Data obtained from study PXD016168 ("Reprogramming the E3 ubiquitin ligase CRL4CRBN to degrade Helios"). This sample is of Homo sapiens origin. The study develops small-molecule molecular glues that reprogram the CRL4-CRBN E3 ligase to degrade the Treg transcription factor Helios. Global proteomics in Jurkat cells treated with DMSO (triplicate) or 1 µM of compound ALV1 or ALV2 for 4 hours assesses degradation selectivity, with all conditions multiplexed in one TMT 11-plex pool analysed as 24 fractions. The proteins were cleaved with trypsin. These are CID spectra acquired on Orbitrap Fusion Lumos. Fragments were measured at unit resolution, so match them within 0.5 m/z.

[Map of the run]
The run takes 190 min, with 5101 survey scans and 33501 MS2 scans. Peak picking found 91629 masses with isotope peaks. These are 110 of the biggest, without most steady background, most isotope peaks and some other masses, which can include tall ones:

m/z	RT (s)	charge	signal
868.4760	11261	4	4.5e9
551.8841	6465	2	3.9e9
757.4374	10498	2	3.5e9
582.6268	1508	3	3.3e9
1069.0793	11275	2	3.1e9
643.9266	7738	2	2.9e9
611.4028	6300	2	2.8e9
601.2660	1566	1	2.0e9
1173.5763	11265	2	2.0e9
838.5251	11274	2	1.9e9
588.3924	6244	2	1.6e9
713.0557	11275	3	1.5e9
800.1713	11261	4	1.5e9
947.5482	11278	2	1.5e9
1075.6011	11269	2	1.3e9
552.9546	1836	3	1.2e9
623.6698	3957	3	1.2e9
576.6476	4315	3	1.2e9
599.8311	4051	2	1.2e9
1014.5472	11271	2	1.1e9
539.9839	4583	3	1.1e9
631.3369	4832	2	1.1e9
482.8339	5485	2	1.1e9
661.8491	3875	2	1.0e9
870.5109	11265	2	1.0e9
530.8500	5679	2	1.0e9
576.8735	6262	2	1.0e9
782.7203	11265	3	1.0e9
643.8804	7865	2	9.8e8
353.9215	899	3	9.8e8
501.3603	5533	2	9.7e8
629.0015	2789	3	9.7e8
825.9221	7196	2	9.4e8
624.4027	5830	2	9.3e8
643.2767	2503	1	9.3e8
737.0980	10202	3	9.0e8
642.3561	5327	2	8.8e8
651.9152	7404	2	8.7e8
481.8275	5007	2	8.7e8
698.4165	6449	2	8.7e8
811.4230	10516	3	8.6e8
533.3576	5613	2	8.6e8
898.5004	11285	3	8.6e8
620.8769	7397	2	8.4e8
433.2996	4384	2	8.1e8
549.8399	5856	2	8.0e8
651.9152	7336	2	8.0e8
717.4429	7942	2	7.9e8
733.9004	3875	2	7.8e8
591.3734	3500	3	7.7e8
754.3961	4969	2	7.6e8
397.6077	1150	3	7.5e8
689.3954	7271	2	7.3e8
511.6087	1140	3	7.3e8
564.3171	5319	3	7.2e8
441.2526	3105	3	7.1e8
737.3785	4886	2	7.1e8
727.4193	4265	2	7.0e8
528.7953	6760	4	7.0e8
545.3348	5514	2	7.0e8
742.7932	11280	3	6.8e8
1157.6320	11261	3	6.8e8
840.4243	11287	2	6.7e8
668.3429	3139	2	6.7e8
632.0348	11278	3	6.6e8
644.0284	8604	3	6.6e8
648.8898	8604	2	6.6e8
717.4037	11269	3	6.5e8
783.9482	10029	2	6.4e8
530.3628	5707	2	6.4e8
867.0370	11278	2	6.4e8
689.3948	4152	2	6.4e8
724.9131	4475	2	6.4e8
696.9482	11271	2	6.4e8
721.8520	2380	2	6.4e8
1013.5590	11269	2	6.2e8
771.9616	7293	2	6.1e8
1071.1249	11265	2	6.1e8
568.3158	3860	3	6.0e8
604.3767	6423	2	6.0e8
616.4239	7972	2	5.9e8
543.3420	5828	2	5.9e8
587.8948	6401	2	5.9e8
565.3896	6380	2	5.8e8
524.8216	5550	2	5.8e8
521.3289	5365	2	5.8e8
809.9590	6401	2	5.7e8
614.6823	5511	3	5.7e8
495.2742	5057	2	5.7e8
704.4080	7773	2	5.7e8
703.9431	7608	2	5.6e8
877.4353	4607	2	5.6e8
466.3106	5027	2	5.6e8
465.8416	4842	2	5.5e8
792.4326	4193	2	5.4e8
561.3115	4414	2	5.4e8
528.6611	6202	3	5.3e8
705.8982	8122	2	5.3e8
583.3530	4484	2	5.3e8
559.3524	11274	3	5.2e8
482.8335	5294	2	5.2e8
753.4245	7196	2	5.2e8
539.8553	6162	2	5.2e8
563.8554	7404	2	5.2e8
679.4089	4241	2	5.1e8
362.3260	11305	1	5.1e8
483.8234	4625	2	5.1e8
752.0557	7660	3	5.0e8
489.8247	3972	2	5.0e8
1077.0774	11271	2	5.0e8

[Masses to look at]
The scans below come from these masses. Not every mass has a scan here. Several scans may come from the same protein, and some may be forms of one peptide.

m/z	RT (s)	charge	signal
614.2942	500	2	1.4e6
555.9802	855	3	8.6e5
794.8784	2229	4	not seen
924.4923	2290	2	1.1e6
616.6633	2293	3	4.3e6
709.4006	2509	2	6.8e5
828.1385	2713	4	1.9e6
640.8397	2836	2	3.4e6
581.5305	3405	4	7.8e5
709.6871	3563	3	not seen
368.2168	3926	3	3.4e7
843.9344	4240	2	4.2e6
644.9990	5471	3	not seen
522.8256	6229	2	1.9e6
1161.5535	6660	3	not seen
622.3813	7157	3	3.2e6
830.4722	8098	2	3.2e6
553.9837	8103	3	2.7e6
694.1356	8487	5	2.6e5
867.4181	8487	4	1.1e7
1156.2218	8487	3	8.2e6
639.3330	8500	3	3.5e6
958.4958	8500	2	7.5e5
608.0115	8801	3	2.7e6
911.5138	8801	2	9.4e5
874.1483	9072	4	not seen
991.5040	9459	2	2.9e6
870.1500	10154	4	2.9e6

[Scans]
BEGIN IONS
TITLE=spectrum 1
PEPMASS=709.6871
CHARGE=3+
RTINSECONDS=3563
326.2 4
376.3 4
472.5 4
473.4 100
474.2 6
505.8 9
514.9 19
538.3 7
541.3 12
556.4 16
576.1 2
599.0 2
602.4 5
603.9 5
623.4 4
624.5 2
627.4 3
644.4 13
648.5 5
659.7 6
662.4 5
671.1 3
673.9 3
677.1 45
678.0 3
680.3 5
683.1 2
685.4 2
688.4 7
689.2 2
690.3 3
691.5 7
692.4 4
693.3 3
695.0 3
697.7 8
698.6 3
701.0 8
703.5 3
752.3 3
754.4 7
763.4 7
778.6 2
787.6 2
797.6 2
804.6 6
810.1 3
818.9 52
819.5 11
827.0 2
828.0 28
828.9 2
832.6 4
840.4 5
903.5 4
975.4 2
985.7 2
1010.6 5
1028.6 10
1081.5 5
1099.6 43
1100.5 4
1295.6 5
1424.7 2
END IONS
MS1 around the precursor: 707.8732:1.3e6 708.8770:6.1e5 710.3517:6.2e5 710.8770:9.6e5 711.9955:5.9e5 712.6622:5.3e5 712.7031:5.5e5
Best candidate: (tmt)-SS(ph)PVC(cam)STAPVETEPK(tmt)
Confidence in the match: fairly high, 90%
Other candidates: (tmt)-S(ph)SPVC(cam)STAPVETEPK(tmt) - very low, 5%
From: Autophagy-related protein 2 homolog B (ATG2B, Q96BY7)
Ion assignments, assuming the first: 376.3 y1 | 473.4 y2 | 474.2 y2 iso1 | 505.8 b7-H2O²⁺ or y7-H2O²⁺ | 514.9 y7²⁺ or b7²⁺ | 541.3 b8-H2O²⁺ or y8-H2O²⁺ | 602.4 y3 | 644.4 y10²⁺ | 648.5 b10²⁺ | 662.4 b4-H2O | 677.1 p-H3PO4³⁺ | 680.3 b4 | 685.4 y4-H2O | 703.5 y4 | 763.4 b12²⁺ | 818.9 b13-H2O²⁺ | 832.6 y5 | 840.4 b5 | 1028.6 y7 or b7 | 1099.6 y8 or b8 | 1295.6 b10 | 1424.7 b11

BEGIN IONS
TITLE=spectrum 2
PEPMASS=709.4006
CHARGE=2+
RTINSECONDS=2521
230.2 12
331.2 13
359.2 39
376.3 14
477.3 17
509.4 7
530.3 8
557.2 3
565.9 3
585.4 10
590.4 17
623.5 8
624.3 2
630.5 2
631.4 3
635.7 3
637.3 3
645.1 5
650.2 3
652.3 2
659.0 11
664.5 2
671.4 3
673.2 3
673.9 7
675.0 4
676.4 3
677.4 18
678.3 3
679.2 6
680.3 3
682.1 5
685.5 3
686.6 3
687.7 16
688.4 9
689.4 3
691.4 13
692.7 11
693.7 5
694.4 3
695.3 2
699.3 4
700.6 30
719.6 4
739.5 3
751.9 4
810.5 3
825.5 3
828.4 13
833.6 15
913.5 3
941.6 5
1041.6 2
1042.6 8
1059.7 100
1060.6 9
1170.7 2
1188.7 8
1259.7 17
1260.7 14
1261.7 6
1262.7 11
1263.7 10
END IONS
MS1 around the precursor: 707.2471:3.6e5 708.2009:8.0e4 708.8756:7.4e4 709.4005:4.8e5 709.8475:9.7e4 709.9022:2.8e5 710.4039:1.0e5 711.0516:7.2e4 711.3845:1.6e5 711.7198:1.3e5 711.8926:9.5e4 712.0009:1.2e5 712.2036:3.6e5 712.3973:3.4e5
Best candidate: (tmt)-EPENELTK(tmt)
Confidence in the match: high, 99%
Other candidates: none
From: tRNA (32-2'-O)-methyltransferase regulator THADA (THADA, Q6YHU6)
Ion assignments: 331.2 a1 | 359.2 b1 | 376.3 y1 | 477.3 y2 | 530.3 y7²⁺ | 585.4 b3 | 590.4 y3 | 671.4 a4 | 699.3 b4 | 700.6 p-H2O²⁺ | 719.6 y4 | 810.5 b5-H2O | 828.4 b5 | 833.6 y5 | 913.5 a6 | 941.6 b6 | 1041.6 y7-H2O | 1042.6 b7 or y7-NH3 | 1059.7 y7 | 1060.6 y7 iso1

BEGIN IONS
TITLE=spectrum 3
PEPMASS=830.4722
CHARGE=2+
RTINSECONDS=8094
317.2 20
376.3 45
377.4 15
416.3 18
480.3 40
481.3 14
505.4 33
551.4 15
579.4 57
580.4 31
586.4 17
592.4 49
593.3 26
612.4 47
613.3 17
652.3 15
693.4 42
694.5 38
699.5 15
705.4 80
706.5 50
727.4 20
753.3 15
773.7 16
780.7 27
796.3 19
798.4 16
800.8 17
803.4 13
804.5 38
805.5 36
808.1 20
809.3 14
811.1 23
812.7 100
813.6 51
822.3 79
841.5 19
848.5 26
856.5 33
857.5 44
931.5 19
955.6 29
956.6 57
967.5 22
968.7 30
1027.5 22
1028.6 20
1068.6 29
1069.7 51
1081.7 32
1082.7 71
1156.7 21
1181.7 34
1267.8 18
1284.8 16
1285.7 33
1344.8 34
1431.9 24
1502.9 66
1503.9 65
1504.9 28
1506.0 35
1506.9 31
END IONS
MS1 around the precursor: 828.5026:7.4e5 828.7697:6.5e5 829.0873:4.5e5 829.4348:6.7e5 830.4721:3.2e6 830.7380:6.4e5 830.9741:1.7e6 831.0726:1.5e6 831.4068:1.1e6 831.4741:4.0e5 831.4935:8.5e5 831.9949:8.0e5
Best candidate: (tmt)-SYVNYVLSEK(tmt)
Confidence in the match: high, 99%
Other candidates: none
From: Telomeric repeat-binding factor 1 (TERF1, P54274)
Ion assignments: 317.2 b1 | 376.3 y1 | 377.4 y1 iso1 | 480.3 b2 | 481.3 b2 iso1 | 505.4 y2 | 551.4 a3 | 579.4 b3 | 592.4 y3 | 693.4 b4 | 705.4 y4 | 804.5 y5 | 856.5 b5 | 955.6 b6 | 967.5 y6 | 1068.6 b7 | 1081.7 y7 | 1267.8 b9-NH3 | 1284.8 b9

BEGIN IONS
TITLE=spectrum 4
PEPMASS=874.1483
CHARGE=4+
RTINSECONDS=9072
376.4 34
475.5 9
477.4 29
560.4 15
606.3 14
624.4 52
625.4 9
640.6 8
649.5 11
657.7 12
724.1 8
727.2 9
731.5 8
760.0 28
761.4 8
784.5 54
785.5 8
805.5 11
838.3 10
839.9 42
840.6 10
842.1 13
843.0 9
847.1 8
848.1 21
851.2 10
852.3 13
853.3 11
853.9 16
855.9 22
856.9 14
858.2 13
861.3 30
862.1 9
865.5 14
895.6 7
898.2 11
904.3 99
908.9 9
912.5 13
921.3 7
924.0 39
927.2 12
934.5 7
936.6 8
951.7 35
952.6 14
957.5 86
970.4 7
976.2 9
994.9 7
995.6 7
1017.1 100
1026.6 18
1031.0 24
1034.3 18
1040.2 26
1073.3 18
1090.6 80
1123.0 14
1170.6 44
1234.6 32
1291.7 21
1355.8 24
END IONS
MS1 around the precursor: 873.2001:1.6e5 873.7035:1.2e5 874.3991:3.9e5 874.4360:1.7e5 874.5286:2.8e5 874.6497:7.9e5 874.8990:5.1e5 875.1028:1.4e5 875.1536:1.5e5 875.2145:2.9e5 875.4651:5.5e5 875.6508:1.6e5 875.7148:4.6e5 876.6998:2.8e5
Best candidate: (tmt)-MLM(ox)FEC(cam)HPQVC(cam)PAGEFC(cam)QNQC(cam)FTK(tmt)
Confidence in the match: low, 50%
Other candidates: (tmt)-M(ox)LMFEC(cam)HPQVC(cam)PAGEFC(cam)QNQC(cam)FTK(tmt) - low, 50%
From: Histone-lysine N-methyltransferase NSD2 (NSD2, O96028)
Ion assignments, assuming the first: 376.4 y1 | 477.4 y2 | 624.4 y3 | 625.4 y3 iso1 | 731.5 y9²⁺ | 760.0 b10²⁺ | 784.5 y4 | 785.5 y4 iso1 | 839.9 b11²⁺ | 851.2 y12-H2O²⁺ | 895.6 y5-NH3 | 912.5 y5 | 924.0 b13²⁺ | 1017.1 b15²⁺ | 1026.6 y6 | 1090.6 b16²⁺ | 1170.6 b17²⁺ | 1234.6 b18²⁺ | 1291.7 b8 or b19²⁺ | 1355.8 b20²⁺

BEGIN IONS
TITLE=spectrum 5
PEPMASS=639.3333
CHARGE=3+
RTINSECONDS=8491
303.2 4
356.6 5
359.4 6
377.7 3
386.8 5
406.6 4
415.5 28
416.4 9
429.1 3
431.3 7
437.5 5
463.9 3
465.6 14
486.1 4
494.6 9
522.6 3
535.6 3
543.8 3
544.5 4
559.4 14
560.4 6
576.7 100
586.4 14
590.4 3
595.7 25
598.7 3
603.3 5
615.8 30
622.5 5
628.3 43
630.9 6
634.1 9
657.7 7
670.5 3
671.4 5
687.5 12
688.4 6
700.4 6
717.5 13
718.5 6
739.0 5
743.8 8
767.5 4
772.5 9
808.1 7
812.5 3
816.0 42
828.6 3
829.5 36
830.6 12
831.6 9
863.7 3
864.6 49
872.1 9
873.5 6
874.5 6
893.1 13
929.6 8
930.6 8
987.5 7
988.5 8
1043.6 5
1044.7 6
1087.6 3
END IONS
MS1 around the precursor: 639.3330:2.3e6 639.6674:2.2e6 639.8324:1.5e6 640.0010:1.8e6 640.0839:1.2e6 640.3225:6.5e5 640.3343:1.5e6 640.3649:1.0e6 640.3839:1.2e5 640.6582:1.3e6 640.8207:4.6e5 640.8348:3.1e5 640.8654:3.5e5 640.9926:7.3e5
Best candidate: (tmt)-MPQMIVNWQQQQR
Confidence in the match: high, 99%
Other candidates: none
From: Large ribosomal subunit protein mL64 (GADD45GIP1, Q8TAE8)
Ion assignments: 303.2 y2 | 431.3 y3 | 437.5 y6²⁺ | 465.6 b6²⁺ | 494.6 y7²⁺ | 543.8 y8²⁺ | 559.4 y4 | 560.4 y4 iso1 | 586.4 b3 | 615.8 b8²⁺ | 687.5 y5 | 688.4 y5 iso1 | 700.4 b4-NH3 | 717.5 b4 | 718.5 b4 iso1 | 743.8 b10²⁺ | 873.5 y6 | 929.6 b6 | 987.5 y7 | 1043.6 b7

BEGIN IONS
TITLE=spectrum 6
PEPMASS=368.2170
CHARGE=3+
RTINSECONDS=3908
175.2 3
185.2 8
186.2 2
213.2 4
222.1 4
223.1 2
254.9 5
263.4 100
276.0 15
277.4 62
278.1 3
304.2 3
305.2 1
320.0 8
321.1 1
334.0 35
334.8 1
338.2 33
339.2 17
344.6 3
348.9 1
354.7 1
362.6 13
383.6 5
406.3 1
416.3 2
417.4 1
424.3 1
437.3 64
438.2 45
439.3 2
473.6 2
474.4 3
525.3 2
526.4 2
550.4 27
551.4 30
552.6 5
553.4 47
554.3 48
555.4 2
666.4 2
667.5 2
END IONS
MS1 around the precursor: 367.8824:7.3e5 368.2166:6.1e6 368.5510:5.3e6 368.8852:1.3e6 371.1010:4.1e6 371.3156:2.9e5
Best candidate: unknown

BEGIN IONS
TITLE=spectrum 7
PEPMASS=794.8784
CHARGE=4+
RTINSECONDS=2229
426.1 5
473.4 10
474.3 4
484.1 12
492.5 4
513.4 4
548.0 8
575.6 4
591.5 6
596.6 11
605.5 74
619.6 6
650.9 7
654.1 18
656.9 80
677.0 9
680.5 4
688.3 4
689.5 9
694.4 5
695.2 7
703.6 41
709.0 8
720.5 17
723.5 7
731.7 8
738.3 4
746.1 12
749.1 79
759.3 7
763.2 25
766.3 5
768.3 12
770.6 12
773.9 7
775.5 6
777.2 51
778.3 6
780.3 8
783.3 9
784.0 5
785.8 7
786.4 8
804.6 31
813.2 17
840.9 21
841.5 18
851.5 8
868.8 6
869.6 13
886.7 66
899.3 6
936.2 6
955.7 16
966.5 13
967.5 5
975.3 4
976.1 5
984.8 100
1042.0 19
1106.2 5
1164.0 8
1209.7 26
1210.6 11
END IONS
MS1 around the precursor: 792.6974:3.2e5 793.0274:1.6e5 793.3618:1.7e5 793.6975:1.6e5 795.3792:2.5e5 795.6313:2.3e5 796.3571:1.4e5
Best candidate: (tmt)-HQEVQDQDPVFQGSDSSGYQSDHK(tmt)
Confidence in the match: high, 99%
Other candidates: none
From: DNA-directed RNA polymerase I subunit RPA43 (POLR1F, Q3B726)
Ion assignments: 484.1 b6²⁺ | 513.4 y2 | 548.0 b7²⁺ | 605.5 b8²⁺ | 654.1 b9²⁺ | 656.9 y16³⁺ | 677.0 y10²⁺ | 703.6 b10²⁺ | 720.5 y11²⁺ | 723.5 b4 | 749.1 y12²⁺ | 777.2 b11²⁺ | 813.2 y13²⁺ | 840.9 b12²⁺ | 851.5 b5 | 869.6 b13²⁺ | 886.7 y14²⁺ | 936.2 y15²⁺ | 966.5 b6 | 967.5 b6 iso1 | 984.8 y16²⁺ | 1042.0 y17²⁺ | 1106.2 y18²⁺ | 1209.7 b8 | 1210.6 b8 iso1

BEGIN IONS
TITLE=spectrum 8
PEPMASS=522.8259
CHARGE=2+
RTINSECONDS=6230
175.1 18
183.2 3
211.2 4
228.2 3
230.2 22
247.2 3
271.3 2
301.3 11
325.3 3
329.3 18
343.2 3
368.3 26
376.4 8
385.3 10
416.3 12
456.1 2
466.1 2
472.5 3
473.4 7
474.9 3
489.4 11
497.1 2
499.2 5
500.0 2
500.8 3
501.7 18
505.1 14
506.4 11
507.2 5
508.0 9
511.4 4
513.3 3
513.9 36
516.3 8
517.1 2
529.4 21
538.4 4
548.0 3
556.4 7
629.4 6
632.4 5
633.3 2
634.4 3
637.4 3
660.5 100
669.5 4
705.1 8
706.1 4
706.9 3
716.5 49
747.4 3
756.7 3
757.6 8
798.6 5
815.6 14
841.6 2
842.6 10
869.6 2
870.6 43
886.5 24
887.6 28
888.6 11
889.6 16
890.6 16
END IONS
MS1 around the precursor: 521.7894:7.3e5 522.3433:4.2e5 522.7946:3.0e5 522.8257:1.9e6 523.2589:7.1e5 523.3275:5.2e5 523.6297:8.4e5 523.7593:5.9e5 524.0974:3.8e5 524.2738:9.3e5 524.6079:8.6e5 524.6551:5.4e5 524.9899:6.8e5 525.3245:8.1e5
Best candidate: (tmt)-VSLMPLR
Confidence in the match: high, 99%
Other candidates: none
From: Autophagy-related protein 2 homolog B (ATG2B, Q96BY7) (or a close relative)
Ion assignments: 175.1 y1 | 271.3 y2-NH3 | 301.3 a1 | 329.3 b1 | 368.3 y3-NH3 | 385.3 y3 | 416.3 b2 | 511.4 b3-H2O | 513.9 p-H2O²⁺ | 516.3 y4 | 529.4 b3 | 629.4 y5 | 632.4 a4 | 660.5 b4 | 716.5 y6 | 757.6 b5 | 842.6 a6 | 870.6 b6

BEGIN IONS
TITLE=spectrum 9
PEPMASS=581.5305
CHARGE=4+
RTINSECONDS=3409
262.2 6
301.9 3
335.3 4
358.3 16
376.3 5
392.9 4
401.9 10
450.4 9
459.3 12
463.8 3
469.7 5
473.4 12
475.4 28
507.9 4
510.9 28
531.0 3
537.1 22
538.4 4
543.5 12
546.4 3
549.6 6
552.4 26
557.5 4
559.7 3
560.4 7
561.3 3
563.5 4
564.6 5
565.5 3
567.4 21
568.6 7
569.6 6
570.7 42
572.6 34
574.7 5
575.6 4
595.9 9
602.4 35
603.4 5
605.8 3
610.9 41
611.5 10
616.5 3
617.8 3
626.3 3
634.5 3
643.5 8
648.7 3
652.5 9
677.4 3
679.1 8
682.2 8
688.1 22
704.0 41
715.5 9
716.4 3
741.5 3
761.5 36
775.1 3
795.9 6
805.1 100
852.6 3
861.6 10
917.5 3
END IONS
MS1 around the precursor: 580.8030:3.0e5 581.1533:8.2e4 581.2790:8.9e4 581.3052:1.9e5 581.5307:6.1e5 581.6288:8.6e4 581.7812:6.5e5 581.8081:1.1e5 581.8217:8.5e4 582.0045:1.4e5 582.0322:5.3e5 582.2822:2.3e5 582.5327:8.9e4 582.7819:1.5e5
Best candidate: K(tmt)DELSDWSLAGEDDRDSR
Confidence in the match: high, 98%
Other candidates: none
From: RNA-binding protein FXR1 (FXR1, P51114)
Ion assignments: 262.2 y2 | 358.3 b4²⁺ | 401.9 b5²⁺ or y11-H2O³⁺ | 459.3 b6²⁺ | 473.4 b2 | 475.4 y8²⁺ | 510.9 y9²⁺ | 537.1 y14³⁺ | 552.4 b7²⁺ | 567.4 y10²⁺ | 595.9 b8²⁺ | 602.4 b3 | 603.4 b3 iso1 | 610.9 y11²⁺ | 643.5 b9-H2O²⁺ | 652.5 b9²⁺ | 688.1 b10²⁺ | 704.0 y12²⁺ | 715.5 b4 | 761.5 y13²⁺ | 805.1 y14²⁺ | 861.6 y15²⁺

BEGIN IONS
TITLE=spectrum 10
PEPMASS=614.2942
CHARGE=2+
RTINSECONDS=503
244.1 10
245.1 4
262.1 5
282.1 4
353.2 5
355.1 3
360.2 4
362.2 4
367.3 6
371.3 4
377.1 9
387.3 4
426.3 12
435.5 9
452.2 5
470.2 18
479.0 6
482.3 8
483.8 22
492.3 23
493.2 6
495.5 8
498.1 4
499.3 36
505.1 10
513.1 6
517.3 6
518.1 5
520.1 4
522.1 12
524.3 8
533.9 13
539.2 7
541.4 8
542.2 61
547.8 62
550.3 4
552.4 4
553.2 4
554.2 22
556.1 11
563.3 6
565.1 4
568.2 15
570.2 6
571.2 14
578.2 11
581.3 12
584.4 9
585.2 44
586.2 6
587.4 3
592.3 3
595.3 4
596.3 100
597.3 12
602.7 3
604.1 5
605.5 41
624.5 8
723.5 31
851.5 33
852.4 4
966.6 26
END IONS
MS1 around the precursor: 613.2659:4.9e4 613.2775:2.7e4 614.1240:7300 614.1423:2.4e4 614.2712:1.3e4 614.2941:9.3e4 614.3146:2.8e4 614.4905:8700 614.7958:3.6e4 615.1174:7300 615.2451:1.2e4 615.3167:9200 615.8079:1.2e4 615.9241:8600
Against scan 7, this peptide measures about 1948.91 Da lighter. The peaks in common include that scan's b4, b5, b6, b6²⁺ and b7²⁺.
Best candidate: (tmt)-HQEVQDQD
Confidence in the match: high, 99%
Other candidates: none
From: DNA-directed RNA polymerase I subunit RPA43 (POLR1F, Q3B726)
Ion assignments: 244.1 y2-H2O | 262.1 y2 | 360.2 y3-NH3 | 367.3 b1 | 377.1 y3 | 426.3 b5²⁺ | 483.8 b6²⁺ | 495.5 b2 | 505.1 y4 | 547.8 b7²⁺ | 596.3 a3 | 605.5 p-H2O²⁺ | 624.5 b3 | 723.5 b4 | 851.5 b5 | 852.4 b5 iso1 | 966.6 b6

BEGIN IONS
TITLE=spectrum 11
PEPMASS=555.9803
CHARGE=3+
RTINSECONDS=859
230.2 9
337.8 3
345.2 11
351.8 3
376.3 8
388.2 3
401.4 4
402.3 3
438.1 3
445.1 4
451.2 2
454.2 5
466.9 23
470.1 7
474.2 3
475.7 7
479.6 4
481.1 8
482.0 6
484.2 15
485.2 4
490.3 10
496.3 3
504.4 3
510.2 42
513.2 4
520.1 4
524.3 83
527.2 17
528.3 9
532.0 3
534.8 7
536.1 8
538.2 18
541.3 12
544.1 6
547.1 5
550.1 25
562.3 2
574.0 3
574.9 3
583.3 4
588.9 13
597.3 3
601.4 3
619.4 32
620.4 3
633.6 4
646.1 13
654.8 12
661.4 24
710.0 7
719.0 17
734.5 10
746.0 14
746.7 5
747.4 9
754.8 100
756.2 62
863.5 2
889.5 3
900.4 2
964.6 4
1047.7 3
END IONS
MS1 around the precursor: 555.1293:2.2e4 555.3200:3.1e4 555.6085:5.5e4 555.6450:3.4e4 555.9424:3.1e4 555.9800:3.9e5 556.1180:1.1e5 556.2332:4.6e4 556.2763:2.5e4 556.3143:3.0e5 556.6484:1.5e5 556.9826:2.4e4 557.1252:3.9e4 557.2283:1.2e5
Best candidate: (tmt)-DK(tmt)TEDENK(tmt)
Confidence in the match: high, 99%
Other candidates: none
From: Torsin-1A-interacting protein 2 (TOR1AIP2, Q8NFQ8)
Ion assignments: 345.2 b1 | 351.8 b2²⁺ | 376.3 y1 | 466.9 b4²⁺ | 490.3 y2 | 524.3 b5²⁺ | 550.1 p-H2O³⁺ | 588.9 b6²⁺ | 601.4 y3-H2O | 619.4 y3 | 620.4 y3 iso1 | 646.1 b7²⁺ | 661.4 y7²⁺ | 734.5 y4 | 863.5 y5 | 964.6 y6 | 1047.7 b5

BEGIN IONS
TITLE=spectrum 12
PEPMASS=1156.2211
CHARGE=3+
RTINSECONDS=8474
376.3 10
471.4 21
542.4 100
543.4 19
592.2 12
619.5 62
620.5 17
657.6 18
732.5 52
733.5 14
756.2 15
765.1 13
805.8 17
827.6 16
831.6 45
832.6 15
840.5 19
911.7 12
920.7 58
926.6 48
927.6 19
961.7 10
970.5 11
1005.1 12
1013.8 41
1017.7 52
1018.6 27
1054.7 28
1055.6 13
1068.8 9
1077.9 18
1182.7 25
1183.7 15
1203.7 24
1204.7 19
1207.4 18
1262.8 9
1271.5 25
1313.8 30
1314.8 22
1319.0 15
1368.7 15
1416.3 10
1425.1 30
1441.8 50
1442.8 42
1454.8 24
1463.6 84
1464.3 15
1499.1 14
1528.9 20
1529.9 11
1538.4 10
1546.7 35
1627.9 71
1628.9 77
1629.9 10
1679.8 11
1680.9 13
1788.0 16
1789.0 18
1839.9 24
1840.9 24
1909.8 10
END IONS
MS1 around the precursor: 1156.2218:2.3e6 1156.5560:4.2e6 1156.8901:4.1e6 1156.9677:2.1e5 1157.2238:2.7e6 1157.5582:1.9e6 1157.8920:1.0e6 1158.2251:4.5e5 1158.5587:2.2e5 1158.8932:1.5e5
Best candidate: (tmt)-QLAPGMVQQMQSVC(cam)SDC(cam)NGEGEVINEK(tmt)
Confidence in the match: high, 99%
Other candidates: none
From: DnaJ homolog subfamily A member 2 (DNAJA2, O60884)
Ion assignments: 376.3 y1 | 471.4 b2 | 542.4 b3 | 543.4 b3 iso1 | 619.5 y3 | 620.5 y3 iso1 | 657.6 b10²⁺ | 732.5 y4 | 733.5 y4 iso1 | 765.1 b12²⁺ | 827.6 b6 | 831.6 y5 | 832.6 y5 iso1 | 840.5 y13²⁺ | 920.7 y14²⁺ | 926.6 b7 | 927.6 b7 iso1 | 1013.8 y16²⁺ | 1017.7 y7 | 1018.6 y7 iso1 | 1054.7 b8 | 1055.6 b8 iso1 | 1068.8 y17-H2O²⁺ | 1077.9 y17²⁺ | 1182.7 b9 | 1183.7 b9 iso1 | 1203.7 y9 | 1204.7 y9 iso1 | 1207.4 y19²⁺ | 1271.5 y20²⁺ | 1313.8 b10 | 1314.8 b10 iso1 | 1319.0 b22²⁺ | 1425.1 b24²⁺ | 1441.8 b11 | 1442.8 b11 iso1 | 1463.6 y24²⁺ | 1499.1 y25²⁺ | 1528.9 b12 | 1529.9 b12 iso1 | 1546.7 b26²⁺ | 1627.9 b13 | 1628.9 b13 iso1 | 1679.8 y13 | 1680.9 y13 iso1 | 1788.0 b14 | 1789.0 b14 iso1 | 1839.9 y14 | 1840.9 y14 iso1

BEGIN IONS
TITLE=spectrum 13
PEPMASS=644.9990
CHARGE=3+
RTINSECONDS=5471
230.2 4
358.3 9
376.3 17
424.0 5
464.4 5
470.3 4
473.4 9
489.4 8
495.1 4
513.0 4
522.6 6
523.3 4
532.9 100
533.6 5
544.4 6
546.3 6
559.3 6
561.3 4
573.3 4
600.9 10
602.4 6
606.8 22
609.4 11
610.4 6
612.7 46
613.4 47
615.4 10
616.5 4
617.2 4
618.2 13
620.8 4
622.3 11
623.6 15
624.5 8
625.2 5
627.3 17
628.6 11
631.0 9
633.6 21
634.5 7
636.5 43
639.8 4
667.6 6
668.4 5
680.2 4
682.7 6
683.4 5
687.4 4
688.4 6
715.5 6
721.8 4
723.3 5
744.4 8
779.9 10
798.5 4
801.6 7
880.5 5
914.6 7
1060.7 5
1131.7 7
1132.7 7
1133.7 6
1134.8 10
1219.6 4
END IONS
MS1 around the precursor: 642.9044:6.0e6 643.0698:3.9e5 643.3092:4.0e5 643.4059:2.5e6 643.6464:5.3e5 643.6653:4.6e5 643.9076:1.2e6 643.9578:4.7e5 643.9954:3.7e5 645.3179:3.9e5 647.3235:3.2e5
Best candidate: unknown

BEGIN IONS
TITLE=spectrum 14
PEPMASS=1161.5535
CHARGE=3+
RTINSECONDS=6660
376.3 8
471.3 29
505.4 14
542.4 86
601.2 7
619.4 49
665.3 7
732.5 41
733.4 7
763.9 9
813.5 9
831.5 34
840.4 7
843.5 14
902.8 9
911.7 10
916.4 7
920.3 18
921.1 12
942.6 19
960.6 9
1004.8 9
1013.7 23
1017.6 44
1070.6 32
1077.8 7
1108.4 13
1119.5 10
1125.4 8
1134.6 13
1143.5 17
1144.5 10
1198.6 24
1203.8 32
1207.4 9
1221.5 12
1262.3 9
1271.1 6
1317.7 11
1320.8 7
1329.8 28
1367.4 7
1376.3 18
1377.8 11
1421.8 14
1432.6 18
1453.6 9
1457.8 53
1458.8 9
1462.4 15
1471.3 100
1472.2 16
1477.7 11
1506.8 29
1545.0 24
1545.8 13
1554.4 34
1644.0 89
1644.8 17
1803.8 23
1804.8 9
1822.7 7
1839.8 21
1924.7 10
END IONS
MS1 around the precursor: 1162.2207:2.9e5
Relative to scan 12, the neutral mass is about 16.00 Da heavier. Recurring here: that scan's y9, y13²⁺, y14, y14²⁺, y16²⁺, y17²⁺, y19²⁺ and y20²⁺. Shifted by that mass: that scan's b6 to 843.5, b7 to 942.6, b8 to 1070.6, b9 to 1198.6, b10 to 1329.8.
Best candidate: (tmt)-QLAPGM(ox)VQQMQSVC(cam)SDC(cam)NGEGEVINEK(tmt)
Confidence in the match: high, 98%
Other candidates: none
From: DnaJ homolog subfamily A member 2 (DNAJA2, O60884)
Ion assignments: 376.3 y1 | 471.3 b2 | 505.4 y2 | 542.4 b3 | 619.4 y3 | 665.3 b10²⁺ | 732.5 y4 | 733.4 y4 iso1 | 813.5 y5-H2O or b13-H2O²⁺ | 831.5 y5 | 840.4 y13²⁺ | 843.5 b6 | 902.8 b14²⁺ | 911.7 y14-H2O²⁺ | 920.3 y14²⁺ | 942.6 b7 | 960.6 y6 | 1013.7 y16²⁺ | 1017.6 y7 | 1070.6 b8 | 1077.8 y17²⁺ | 1198.6 b9 | 1203.8 y9 | 1207.4 y19²⁺ | 1262.3 b21²⁺ or y20-H2O²⁺ | 1271.1 y20²⁺ | 1317.7 y10 | 1320.8 y21²⁺ | 1329.8 b10 | 1376.3 b23²⁺ | 1432.6 b24²⁺ | 1457.8 b11 | 1458.8 b11 iso1 | 1462.4 y24-H2O²⁺ | 1471.3 y24²⁺ | 1477.7 y11 | 1506.8 y25²⁺ | 1554.4 b26²⁺ | 1644.0 b13 | 1644.8 b13 iso1 | 1803.8 b14 | 1804.8 b14 iso1 | 1839.8 y14

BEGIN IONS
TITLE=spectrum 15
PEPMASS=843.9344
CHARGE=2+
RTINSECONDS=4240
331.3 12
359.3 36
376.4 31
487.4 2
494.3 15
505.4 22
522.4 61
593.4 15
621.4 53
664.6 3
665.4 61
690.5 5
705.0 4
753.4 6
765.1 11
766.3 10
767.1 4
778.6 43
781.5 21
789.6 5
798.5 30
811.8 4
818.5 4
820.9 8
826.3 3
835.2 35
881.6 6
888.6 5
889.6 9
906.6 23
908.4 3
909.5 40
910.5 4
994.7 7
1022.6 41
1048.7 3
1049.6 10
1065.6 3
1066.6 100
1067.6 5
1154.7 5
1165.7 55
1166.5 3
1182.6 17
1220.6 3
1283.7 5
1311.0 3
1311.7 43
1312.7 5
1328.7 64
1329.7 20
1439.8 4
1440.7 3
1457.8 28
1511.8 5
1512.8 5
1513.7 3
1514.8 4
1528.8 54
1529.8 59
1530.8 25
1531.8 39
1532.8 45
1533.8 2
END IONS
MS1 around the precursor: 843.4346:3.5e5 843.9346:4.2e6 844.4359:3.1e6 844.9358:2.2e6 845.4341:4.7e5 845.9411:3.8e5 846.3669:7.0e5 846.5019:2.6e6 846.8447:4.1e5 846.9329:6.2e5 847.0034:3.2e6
Best candidate: (tmt)-EYVC(cam)QLC(cam)EK(tmt)
Confidence in the match: high, 99%
Other candidates: none
From: Histone-lysine N-methyltransferase NSD2 (NSD2, O96028)
Ion assignments: 331.3 a1 | 359.3 b1 | 376.4 y1 | 487.4 y2-H2O | 494.3 a2 | 505.4 y2 | 522.4 b2 | 593.4 a3 | 621.4 b3 | 665.4 y3 | 753.4 a4 | 778.6 y4 | 781.5 b4 | 835.2 p-H2O²⁺ | 881.6 a5 | 888.6 y5-H2O | 889.6 y5-NH3 | 906.6 y5 | 909.5 b5 | 910.5 b5 iso1 | 994.7 a6 | 1022.6 b6 | 1048.7 y6-H2O | 1049.6 y6-NH3 | 1066.6 y6 | 1067.6 y6 iso1 | 1154.7 a7 | 1165.7 y7 | 1166.5 y7 iso1 | 1182.6 b7 | 1283.7 a8 | 1311.7 b8 | 1312.7 b8 iso1 | 1328.7 y8 | 1329.7 y8 iso1

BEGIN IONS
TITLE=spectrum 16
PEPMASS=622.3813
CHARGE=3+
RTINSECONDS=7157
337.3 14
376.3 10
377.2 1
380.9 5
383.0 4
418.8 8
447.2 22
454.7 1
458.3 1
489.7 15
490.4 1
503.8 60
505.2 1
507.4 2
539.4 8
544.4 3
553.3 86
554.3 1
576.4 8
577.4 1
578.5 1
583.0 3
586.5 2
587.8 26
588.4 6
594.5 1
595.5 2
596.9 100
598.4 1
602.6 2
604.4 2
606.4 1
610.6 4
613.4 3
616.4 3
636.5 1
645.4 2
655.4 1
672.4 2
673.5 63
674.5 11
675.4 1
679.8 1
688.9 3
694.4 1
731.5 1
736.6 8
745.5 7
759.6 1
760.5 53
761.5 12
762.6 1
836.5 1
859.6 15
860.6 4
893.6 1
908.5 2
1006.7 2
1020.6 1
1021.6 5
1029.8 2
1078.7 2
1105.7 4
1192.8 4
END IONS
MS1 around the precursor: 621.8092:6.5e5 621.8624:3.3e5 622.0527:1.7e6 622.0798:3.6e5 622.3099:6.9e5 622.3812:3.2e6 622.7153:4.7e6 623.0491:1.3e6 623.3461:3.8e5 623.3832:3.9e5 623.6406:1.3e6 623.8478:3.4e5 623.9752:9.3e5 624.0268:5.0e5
Best candidate: (tmt)-LN(deam)HVAAGLVSPSLK(tmt)
Confidence in the match: fairly high, 95%
Other candidates: none
From: Serine/arginine-rich splicing factor 11 (SRSF11, Q05519)
Ion assignments: 337.3 y4²⁺ | 376.3 y1 | 377.2 y1 iso1 | 380.9 y5²⁺ | 418.8 b6²⁺ | 447.2 b7²⁺ | 503.8 b8²⁺ | 544.4 b9-H2O²⁺ | 553.3 b9²⁺ | 576.4 y3 | 586.5 y10²⁺ | 587.8 b10-H2O²⁺ | 596.9 b10²⁺ | 673.5 y4 | 674.5 y4 iso1 | 688.9 b12²⁺ | 736.6 b13-H2O²⁺ | 745.5 b13²⁺ | 760.5 y5 | 761.5 y5 iso1 | 859.6 y6 | 860.6 y6 iso1 | 1006.7 b8 | 1029.8 y8 | 1105.7 b9 | 1192.8 b10

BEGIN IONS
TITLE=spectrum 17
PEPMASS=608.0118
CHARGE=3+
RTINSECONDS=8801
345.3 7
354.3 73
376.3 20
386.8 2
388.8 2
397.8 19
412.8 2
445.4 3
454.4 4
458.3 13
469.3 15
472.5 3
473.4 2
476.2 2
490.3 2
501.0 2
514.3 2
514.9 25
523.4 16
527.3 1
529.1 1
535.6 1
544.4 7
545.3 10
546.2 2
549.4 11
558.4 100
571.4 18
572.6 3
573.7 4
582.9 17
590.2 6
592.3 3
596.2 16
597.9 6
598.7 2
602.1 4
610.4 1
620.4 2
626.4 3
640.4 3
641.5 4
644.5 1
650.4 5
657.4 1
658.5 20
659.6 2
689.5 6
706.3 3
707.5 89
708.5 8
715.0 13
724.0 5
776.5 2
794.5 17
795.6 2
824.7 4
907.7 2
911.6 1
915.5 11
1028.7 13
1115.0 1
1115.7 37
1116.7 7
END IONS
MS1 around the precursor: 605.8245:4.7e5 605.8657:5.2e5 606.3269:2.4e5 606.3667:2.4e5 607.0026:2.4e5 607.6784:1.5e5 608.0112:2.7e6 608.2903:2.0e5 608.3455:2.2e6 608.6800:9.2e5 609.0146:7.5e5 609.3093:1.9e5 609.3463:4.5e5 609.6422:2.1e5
Best candidate: (tmt)-ELVSPC(cam)LSPSFK(tmt)
Confidence in the match: high, 99%
Other candidates: none
From: Ectonucleoside triphosphate diphosphohydrolase 6 (ENTPD6, O75354)
Ion assignments: 354.3 y4²⁺ | 376.3 y1 | 397.8 y5²⁺ | 445.4 y6-H2O²⁺ | 458.3 b6²⁺ | 472.5 b2 | 514.9 b7²⁺ | 523.4 y2 | 549.4 b8-H2O²⁺ | 558.4 b8²⁺ | 571.4 b3 | 572.6 b3 iso1 | 582.9 y8²⁺ | 597.9 b9-H2O²⁺ | 626.4 y9²⁺ | 640.4 b4-H2O | 650.4 b10²⁺ | 658.5 b4 | 659.6 b4 iso1 | 689.5 y4-H2O | 707.5 y4 | 708.5 y4 iso1 | 715.0 b11-H2O²⁺ | 776.5 y5-H2O | 794.5 y5 | 795.6 y5 iso1 | 907.7 y6 | 915.5 b6 | 1028.7 b7 | 1115.7 b8 | 1116.7 b8 iso1

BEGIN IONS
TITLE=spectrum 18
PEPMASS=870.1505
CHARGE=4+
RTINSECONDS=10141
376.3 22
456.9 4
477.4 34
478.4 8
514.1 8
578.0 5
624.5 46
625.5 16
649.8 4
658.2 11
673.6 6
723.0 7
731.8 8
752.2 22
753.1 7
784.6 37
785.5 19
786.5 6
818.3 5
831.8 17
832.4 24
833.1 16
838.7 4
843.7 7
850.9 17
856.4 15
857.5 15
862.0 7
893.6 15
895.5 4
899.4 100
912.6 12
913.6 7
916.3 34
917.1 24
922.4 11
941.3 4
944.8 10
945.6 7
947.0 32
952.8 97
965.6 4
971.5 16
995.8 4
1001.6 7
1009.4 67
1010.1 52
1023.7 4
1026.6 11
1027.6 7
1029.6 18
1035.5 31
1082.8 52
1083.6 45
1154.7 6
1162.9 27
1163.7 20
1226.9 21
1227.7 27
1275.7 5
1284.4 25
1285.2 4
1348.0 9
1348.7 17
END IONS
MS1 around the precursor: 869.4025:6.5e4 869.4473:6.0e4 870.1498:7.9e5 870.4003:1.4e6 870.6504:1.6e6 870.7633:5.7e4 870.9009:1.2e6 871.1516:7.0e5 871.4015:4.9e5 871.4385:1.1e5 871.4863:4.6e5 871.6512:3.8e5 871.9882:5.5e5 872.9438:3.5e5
Best candidate: (tmt)-MLMFEC(cam)HPQVC(cam)PAGEFC(cam)QNQC(cam)FTK(tmt)
Confidence in the match: high, 99%
Other candidates: none
From: Histone-lysine N-methyltransferase NSD2 (NSD2, O96028)
Ion assignments: 376.3 y1 | 456.9 y5²⁺ | 477.4 y2 | 478.4 y2 iso1 | 514.1 y6²⁺ | 578.0 y7²⁺ | 624.5 y3 | 625.5 y3 iso1 | 658.2 y8²⁺ | 752.2 b10²⁺ | 784.6 y4 | 785.5 y4 iso1 | 831.8 b11²⁺ | 850.9 y12-H2O²⁺ | 895.5 y5-NH3 | 912.6 y5 | 913.6 y5 iso1 | 916.3 b13²⁺ | 944.8 b14²⁺ | 1009.4 b15²⁺ | 1026.6 y6 | 1027.6 y6 iso1 | 1082.8 b16²⁺ | 1154.7 y7 | 1162.9 b17²⁺ | 1226.9 b18²⁺ | 1275.7 b8 | 1348.0 b20²⁺

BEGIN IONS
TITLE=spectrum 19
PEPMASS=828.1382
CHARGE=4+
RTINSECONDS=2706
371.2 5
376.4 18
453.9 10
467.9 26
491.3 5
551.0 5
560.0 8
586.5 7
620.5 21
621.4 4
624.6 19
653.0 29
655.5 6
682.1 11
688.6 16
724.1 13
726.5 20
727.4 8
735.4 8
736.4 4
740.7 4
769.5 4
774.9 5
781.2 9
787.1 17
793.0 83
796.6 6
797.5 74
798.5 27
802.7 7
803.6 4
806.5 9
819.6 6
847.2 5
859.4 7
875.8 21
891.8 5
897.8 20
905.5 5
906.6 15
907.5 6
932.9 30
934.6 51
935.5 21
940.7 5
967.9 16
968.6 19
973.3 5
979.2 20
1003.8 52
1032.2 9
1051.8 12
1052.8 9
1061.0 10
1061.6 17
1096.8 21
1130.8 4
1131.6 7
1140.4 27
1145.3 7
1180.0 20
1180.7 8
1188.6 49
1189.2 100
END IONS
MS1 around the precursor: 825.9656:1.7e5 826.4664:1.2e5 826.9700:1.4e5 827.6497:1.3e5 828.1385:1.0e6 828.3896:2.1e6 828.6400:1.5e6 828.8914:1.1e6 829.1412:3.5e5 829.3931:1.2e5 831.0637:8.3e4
Best candidate: (tmt)-DFYAAHPSADAANGSNEDRGEVADEDK(tmt)
Confidence in the match: high, 99%
Other candidates: none
From: Polycomb complex protein BMI-1 (BMI1, P35226)
Ion assignments: 376.4 y1 | 467.9 b6²⁺ | 491.3 y2 | 560.0 b8²⁺ | 620.5 y3 | 621.4 y3 iso1 | 624.6 y9²⁺ | 653.0 b10²⁺ | 655.5 b3 | 682.1 y10²⁺ | 688.6 b11²⁺ | 724.1 b12²⁺ | 726.5 b4 | 727.4 b4 iso1 | 735.4 y4 | 736.4 y4 iso1 | 769.5 a5 | 781.2 b13²⁺ | 793.0 y21³⁺ | 797.5 b5 | 798.5 b5 iso1 | 806.5 y5 | 847.2 y13²⁺ | 875.8 y14²⁺ | 897.8 b24³⁺ | 905.5 y6 | 906.6 a6 | 932.9 y15²⁺ | 934.6 b6 | 935.5 b6 iso1 | 967.9 y16²⁺ | 979.2 b26³⁺ | 1003.8 y17²⁺ | 1032.2 b18²⁺ | 1061.0 y18²⁺ | 1096.8 y19²⁺ | 1140.4 y20²⁺ | 1188.6 y21²⁺

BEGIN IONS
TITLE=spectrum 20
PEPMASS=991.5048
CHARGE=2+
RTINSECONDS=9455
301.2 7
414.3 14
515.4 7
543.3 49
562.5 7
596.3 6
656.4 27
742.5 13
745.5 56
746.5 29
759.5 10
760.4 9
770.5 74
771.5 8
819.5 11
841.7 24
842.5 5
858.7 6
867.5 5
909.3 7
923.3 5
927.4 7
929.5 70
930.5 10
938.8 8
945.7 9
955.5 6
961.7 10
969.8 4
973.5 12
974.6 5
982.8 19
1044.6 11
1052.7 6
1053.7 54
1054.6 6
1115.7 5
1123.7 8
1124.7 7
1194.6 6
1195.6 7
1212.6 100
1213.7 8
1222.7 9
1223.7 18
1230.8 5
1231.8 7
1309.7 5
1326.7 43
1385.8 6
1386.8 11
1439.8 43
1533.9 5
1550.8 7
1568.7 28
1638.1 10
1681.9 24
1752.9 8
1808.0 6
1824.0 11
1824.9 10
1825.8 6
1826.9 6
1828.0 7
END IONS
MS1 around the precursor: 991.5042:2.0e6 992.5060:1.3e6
Best candidate: (tmt)-AIELNPAN(deam)AVYFC(cam)NR
Confidence in the match: high, 98%
Other candidates: none
From: Small glutamine-rich tetratricopeptide repeat-containing protein alpha (SGTA, O43765)
Ion assignments: 301.2 b1 | 414.3 b2 | 515.4 a3 | 543.3 b3 | 596.3 y4 | 656.4 b4 | 742.5 a5 | 759.5 y5 | 770.5 b5 | 771.5 b5 iso1 | 841.7 y14²⁺ | 867.5 b6 | 929.5 y7 | 930.5 y7 iso1 | 938.8 b7 | 982.8 p-H2O²⁺ | 1044.6 y8 | 1053.7 b8 | 1054.6 b8 iso1 | 1115.7 y9 | 1124.7 b9 | 1194.6 y10-H2O | 1195.6 y10-NH3 | 1212.6 y10 | 1213.7 y10 iso1 | 1223.7 b10 | 1309.7 y11-NH3 | 1326.7 y11 | 1386.8 b11 | 1439.8 y12 | 1533.9 b12 | 1550.8 y13-H2O | 1568.7 y13 | 1681.9 y14 | 1808.0 b14

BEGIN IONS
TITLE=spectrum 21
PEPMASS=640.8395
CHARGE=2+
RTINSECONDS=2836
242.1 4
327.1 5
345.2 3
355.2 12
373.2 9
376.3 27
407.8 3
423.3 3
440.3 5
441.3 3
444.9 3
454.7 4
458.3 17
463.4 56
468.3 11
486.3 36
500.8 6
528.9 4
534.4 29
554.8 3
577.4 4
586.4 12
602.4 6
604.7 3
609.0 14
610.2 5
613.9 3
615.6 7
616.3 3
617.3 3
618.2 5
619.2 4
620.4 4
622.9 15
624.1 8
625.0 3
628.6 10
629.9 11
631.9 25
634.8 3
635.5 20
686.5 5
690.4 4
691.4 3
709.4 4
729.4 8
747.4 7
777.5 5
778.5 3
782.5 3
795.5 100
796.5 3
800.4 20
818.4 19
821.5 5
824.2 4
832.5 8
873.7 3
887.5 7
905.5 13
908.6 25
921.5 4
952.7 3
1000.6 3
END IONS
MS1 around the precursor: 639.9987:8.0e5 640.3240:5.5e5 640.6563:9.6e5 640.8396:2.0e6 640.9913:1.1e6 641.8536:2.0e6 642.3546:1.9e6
Best candidate: no confident match

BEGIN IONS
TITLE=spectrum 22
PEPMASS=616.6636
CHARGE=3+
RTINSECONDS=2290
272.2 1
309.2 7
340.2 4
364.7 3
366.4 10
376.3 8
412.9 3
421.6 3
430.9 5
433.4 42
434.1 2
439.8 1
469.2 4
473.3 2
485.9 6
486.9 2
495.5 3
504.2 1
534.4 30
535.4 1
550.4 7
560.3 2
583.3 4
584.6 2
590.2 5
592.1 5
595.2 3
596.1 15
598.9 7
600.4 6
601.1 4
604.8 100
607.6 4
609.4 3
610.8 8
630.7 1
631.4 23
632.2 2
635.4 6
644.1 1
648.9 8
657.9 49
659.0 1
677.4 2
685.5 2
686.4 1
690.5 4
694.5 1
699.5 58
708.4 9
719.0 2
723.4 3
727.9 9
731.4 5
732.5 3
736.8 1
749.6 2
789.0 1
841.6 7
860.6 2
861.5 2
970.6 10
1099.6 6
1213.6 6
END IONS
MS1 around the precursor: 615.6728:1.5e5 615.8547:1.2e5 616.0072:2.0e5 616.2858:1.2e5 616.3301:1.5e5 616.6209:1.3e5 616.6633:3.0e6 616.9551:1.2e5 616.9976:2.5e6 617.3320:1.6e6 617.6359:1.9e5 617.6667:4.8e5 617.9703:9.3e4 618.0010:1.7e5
Best candidate: (tmt)-ENSAPLEENTTGK(tmt)
Confidence in the match: high, 99%
Other candidates: none
From: Zinc finger protein 131 (ZNF131, P52739)
Ion assignments: 366.4 y5-H2O²⁺ | 376.3 y1 | 430.9 y6-H2O²⁺ | 433.4 y2 | 473.3 b2 | 485.9 b7²⁺ | 534.4 y3 | 535.4 y3 iso1 | 550.4 b8²⁺ | 560.3 b3 | 600.4 y9-H2O²⁺ | 609.4 y9²⁺ | 610.8 p-H2O³⁺ | 631.4 b4 | 632.2 b4 iso1 | 635.4 y4 | 648.9 b10-H2O²⁺ | 657.9 b10²⁺ | 699.5 b11-H2O²⁺ | 708.4 b11²⁺ | 727.9 b12-H2O²⁺ | 731.4 y5-H2O | 749.6 y5 | 841.6 b6 | 970.6 b7 | 1099.6 b8 | 1213.6 b9

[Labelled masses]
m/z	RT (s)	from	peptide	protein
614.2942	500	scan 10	(tmt)-HQEVQDQD	POLR1F
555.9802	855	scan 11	(tmt)-DK(tmt)TEDENK(tmt)	TOR1AIP2
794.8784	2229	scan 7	(tmt)-HQEVQDQDPVFQGSDSSGYQSDHK(tmt)	POLR1F
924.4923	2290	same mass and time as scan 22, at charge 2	(tmt)-ENSAPLEENTTGK(tmt)	ZNF131
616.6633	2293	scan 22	(tmt)-ENSAPLEENTTGK(tmt)	ZNF131
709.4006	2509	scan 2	(tmt)-EPENELTK(tmt)	THADA
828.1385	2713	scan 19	(tmt)-DFYAAHPSADAANGSNEDRGEVADEDK(tmt)	BMI1
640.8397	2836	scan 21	unknown	-
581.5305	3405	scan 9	K(tmt)DELSDWSLAGEDDRDSR	FXR1
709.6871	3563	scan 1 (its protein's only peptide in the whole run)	(tmt)-SS(ph)PVC(cam)STAPVETEPK(tmt) (site uncertain)	ATG2B (rests on one peptide)
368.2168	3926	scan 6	unknown	-
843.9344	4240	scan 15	(tmt)-EYVC(cam)QLC(cam)EK(tmt)	NSD2
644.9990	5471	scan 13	unknown	-
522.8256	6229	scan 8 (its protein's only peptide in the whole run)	(tmt)-VSLMPLR	ATG2B (or a close relative) (rests on one peptide)
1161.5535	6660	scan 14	(tmt)-QLAPGM(ox)VQQMQSVC(cam)SDC(cam)NGEGEVINEK(tmt)	DNAJA2
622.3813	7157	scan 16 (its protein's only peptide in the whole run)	(tmt)-LN(deam)HVAAGLVSPSLK(tmt)	SRSF11 (rests on one peptide)
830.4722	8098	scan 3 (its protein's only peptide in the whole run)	(tmt)-SYVNYVLSEK(tmt)	TERF1 (rests on one peptide)
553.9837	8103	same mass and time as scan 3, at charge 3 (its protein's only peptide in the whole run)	(tmt)-SYVNYVLSEK(tmt)	TERF1 (rests on one peptide)
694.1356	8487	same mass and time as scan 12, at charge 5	(tmt)-QLAPGMVQQMQSVC(cam)SDC(cam)NGEGEVINEK(tmt)	DNAJA2
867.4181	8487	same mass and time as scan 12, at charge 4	(tmt)-QLAPGMVQQMQSVC(cam)SDC(cam)NGEGEVINEK(tmt)	DNAJA2
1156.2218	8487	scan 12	(tmt)-QLAPGMVQQMQSVC(cam)SDC(cam)NGEGEVINEK(tmt)	DNAJA2
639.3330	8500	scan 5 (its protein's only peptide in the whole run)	(tmt)-MPQMIVNWQQQQR	GADD45GIP1 (rests on one peptide)
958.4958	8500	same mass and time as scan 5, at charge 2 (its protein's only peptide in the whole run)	(tmt)-MPQMIVNWQQQQR	GADD45GIP1 (rests on one peptide)
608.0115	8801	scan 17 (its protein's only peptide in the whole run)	(tmt)-ELVSPC(cam)LSPSFK(tmt)	ENTPD6 (rests on one peptide)
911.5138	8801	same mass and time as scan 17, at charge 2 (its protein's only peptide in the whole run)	(tmt)-ELVSPC(cam)LSPSFK(tmt)	ENTPD6 (rests on one peptide)
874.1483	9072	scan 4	(tmt)-MLM(ox)FEC(cam)HPQVC(cam)PAGEFC(cam)QNQC(cam)FTK(tmt) (site uncertain)	NSD2
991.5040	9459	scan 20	(tmt)-AIELNPAN(deam)AVYFC(cam)NR	SGTA
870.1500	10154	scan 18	(tmt)-MLMFEC(cam)HPQVC(cam)PAGEFC(cam)QNQC(cam)FTK(tmt)	NSD2

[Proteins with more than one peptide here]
- Scans 1 and 8: 2 peptides of Autophagy-related protein 2 homolog B (ATG2B, Q96BY7). These scans cover residues 239-253 and 1702-1708 of its 2078 residues. 1 of the peptides could also come from a close relative.
- Scans 4, 15 and 18: 2 peptides of Histone-lysine N-methyltransferase NSD2 (NSD2, O96028). These scans cover residues 667-675 and 1036-1059 of its 1365 residues.
- Scans 7 and 10: 2 peptides of DNA-directed RNA polymerase I subunit RPA43 (POLR1F, Q3B726). These scans cover residues 284-307 of its 338 residues.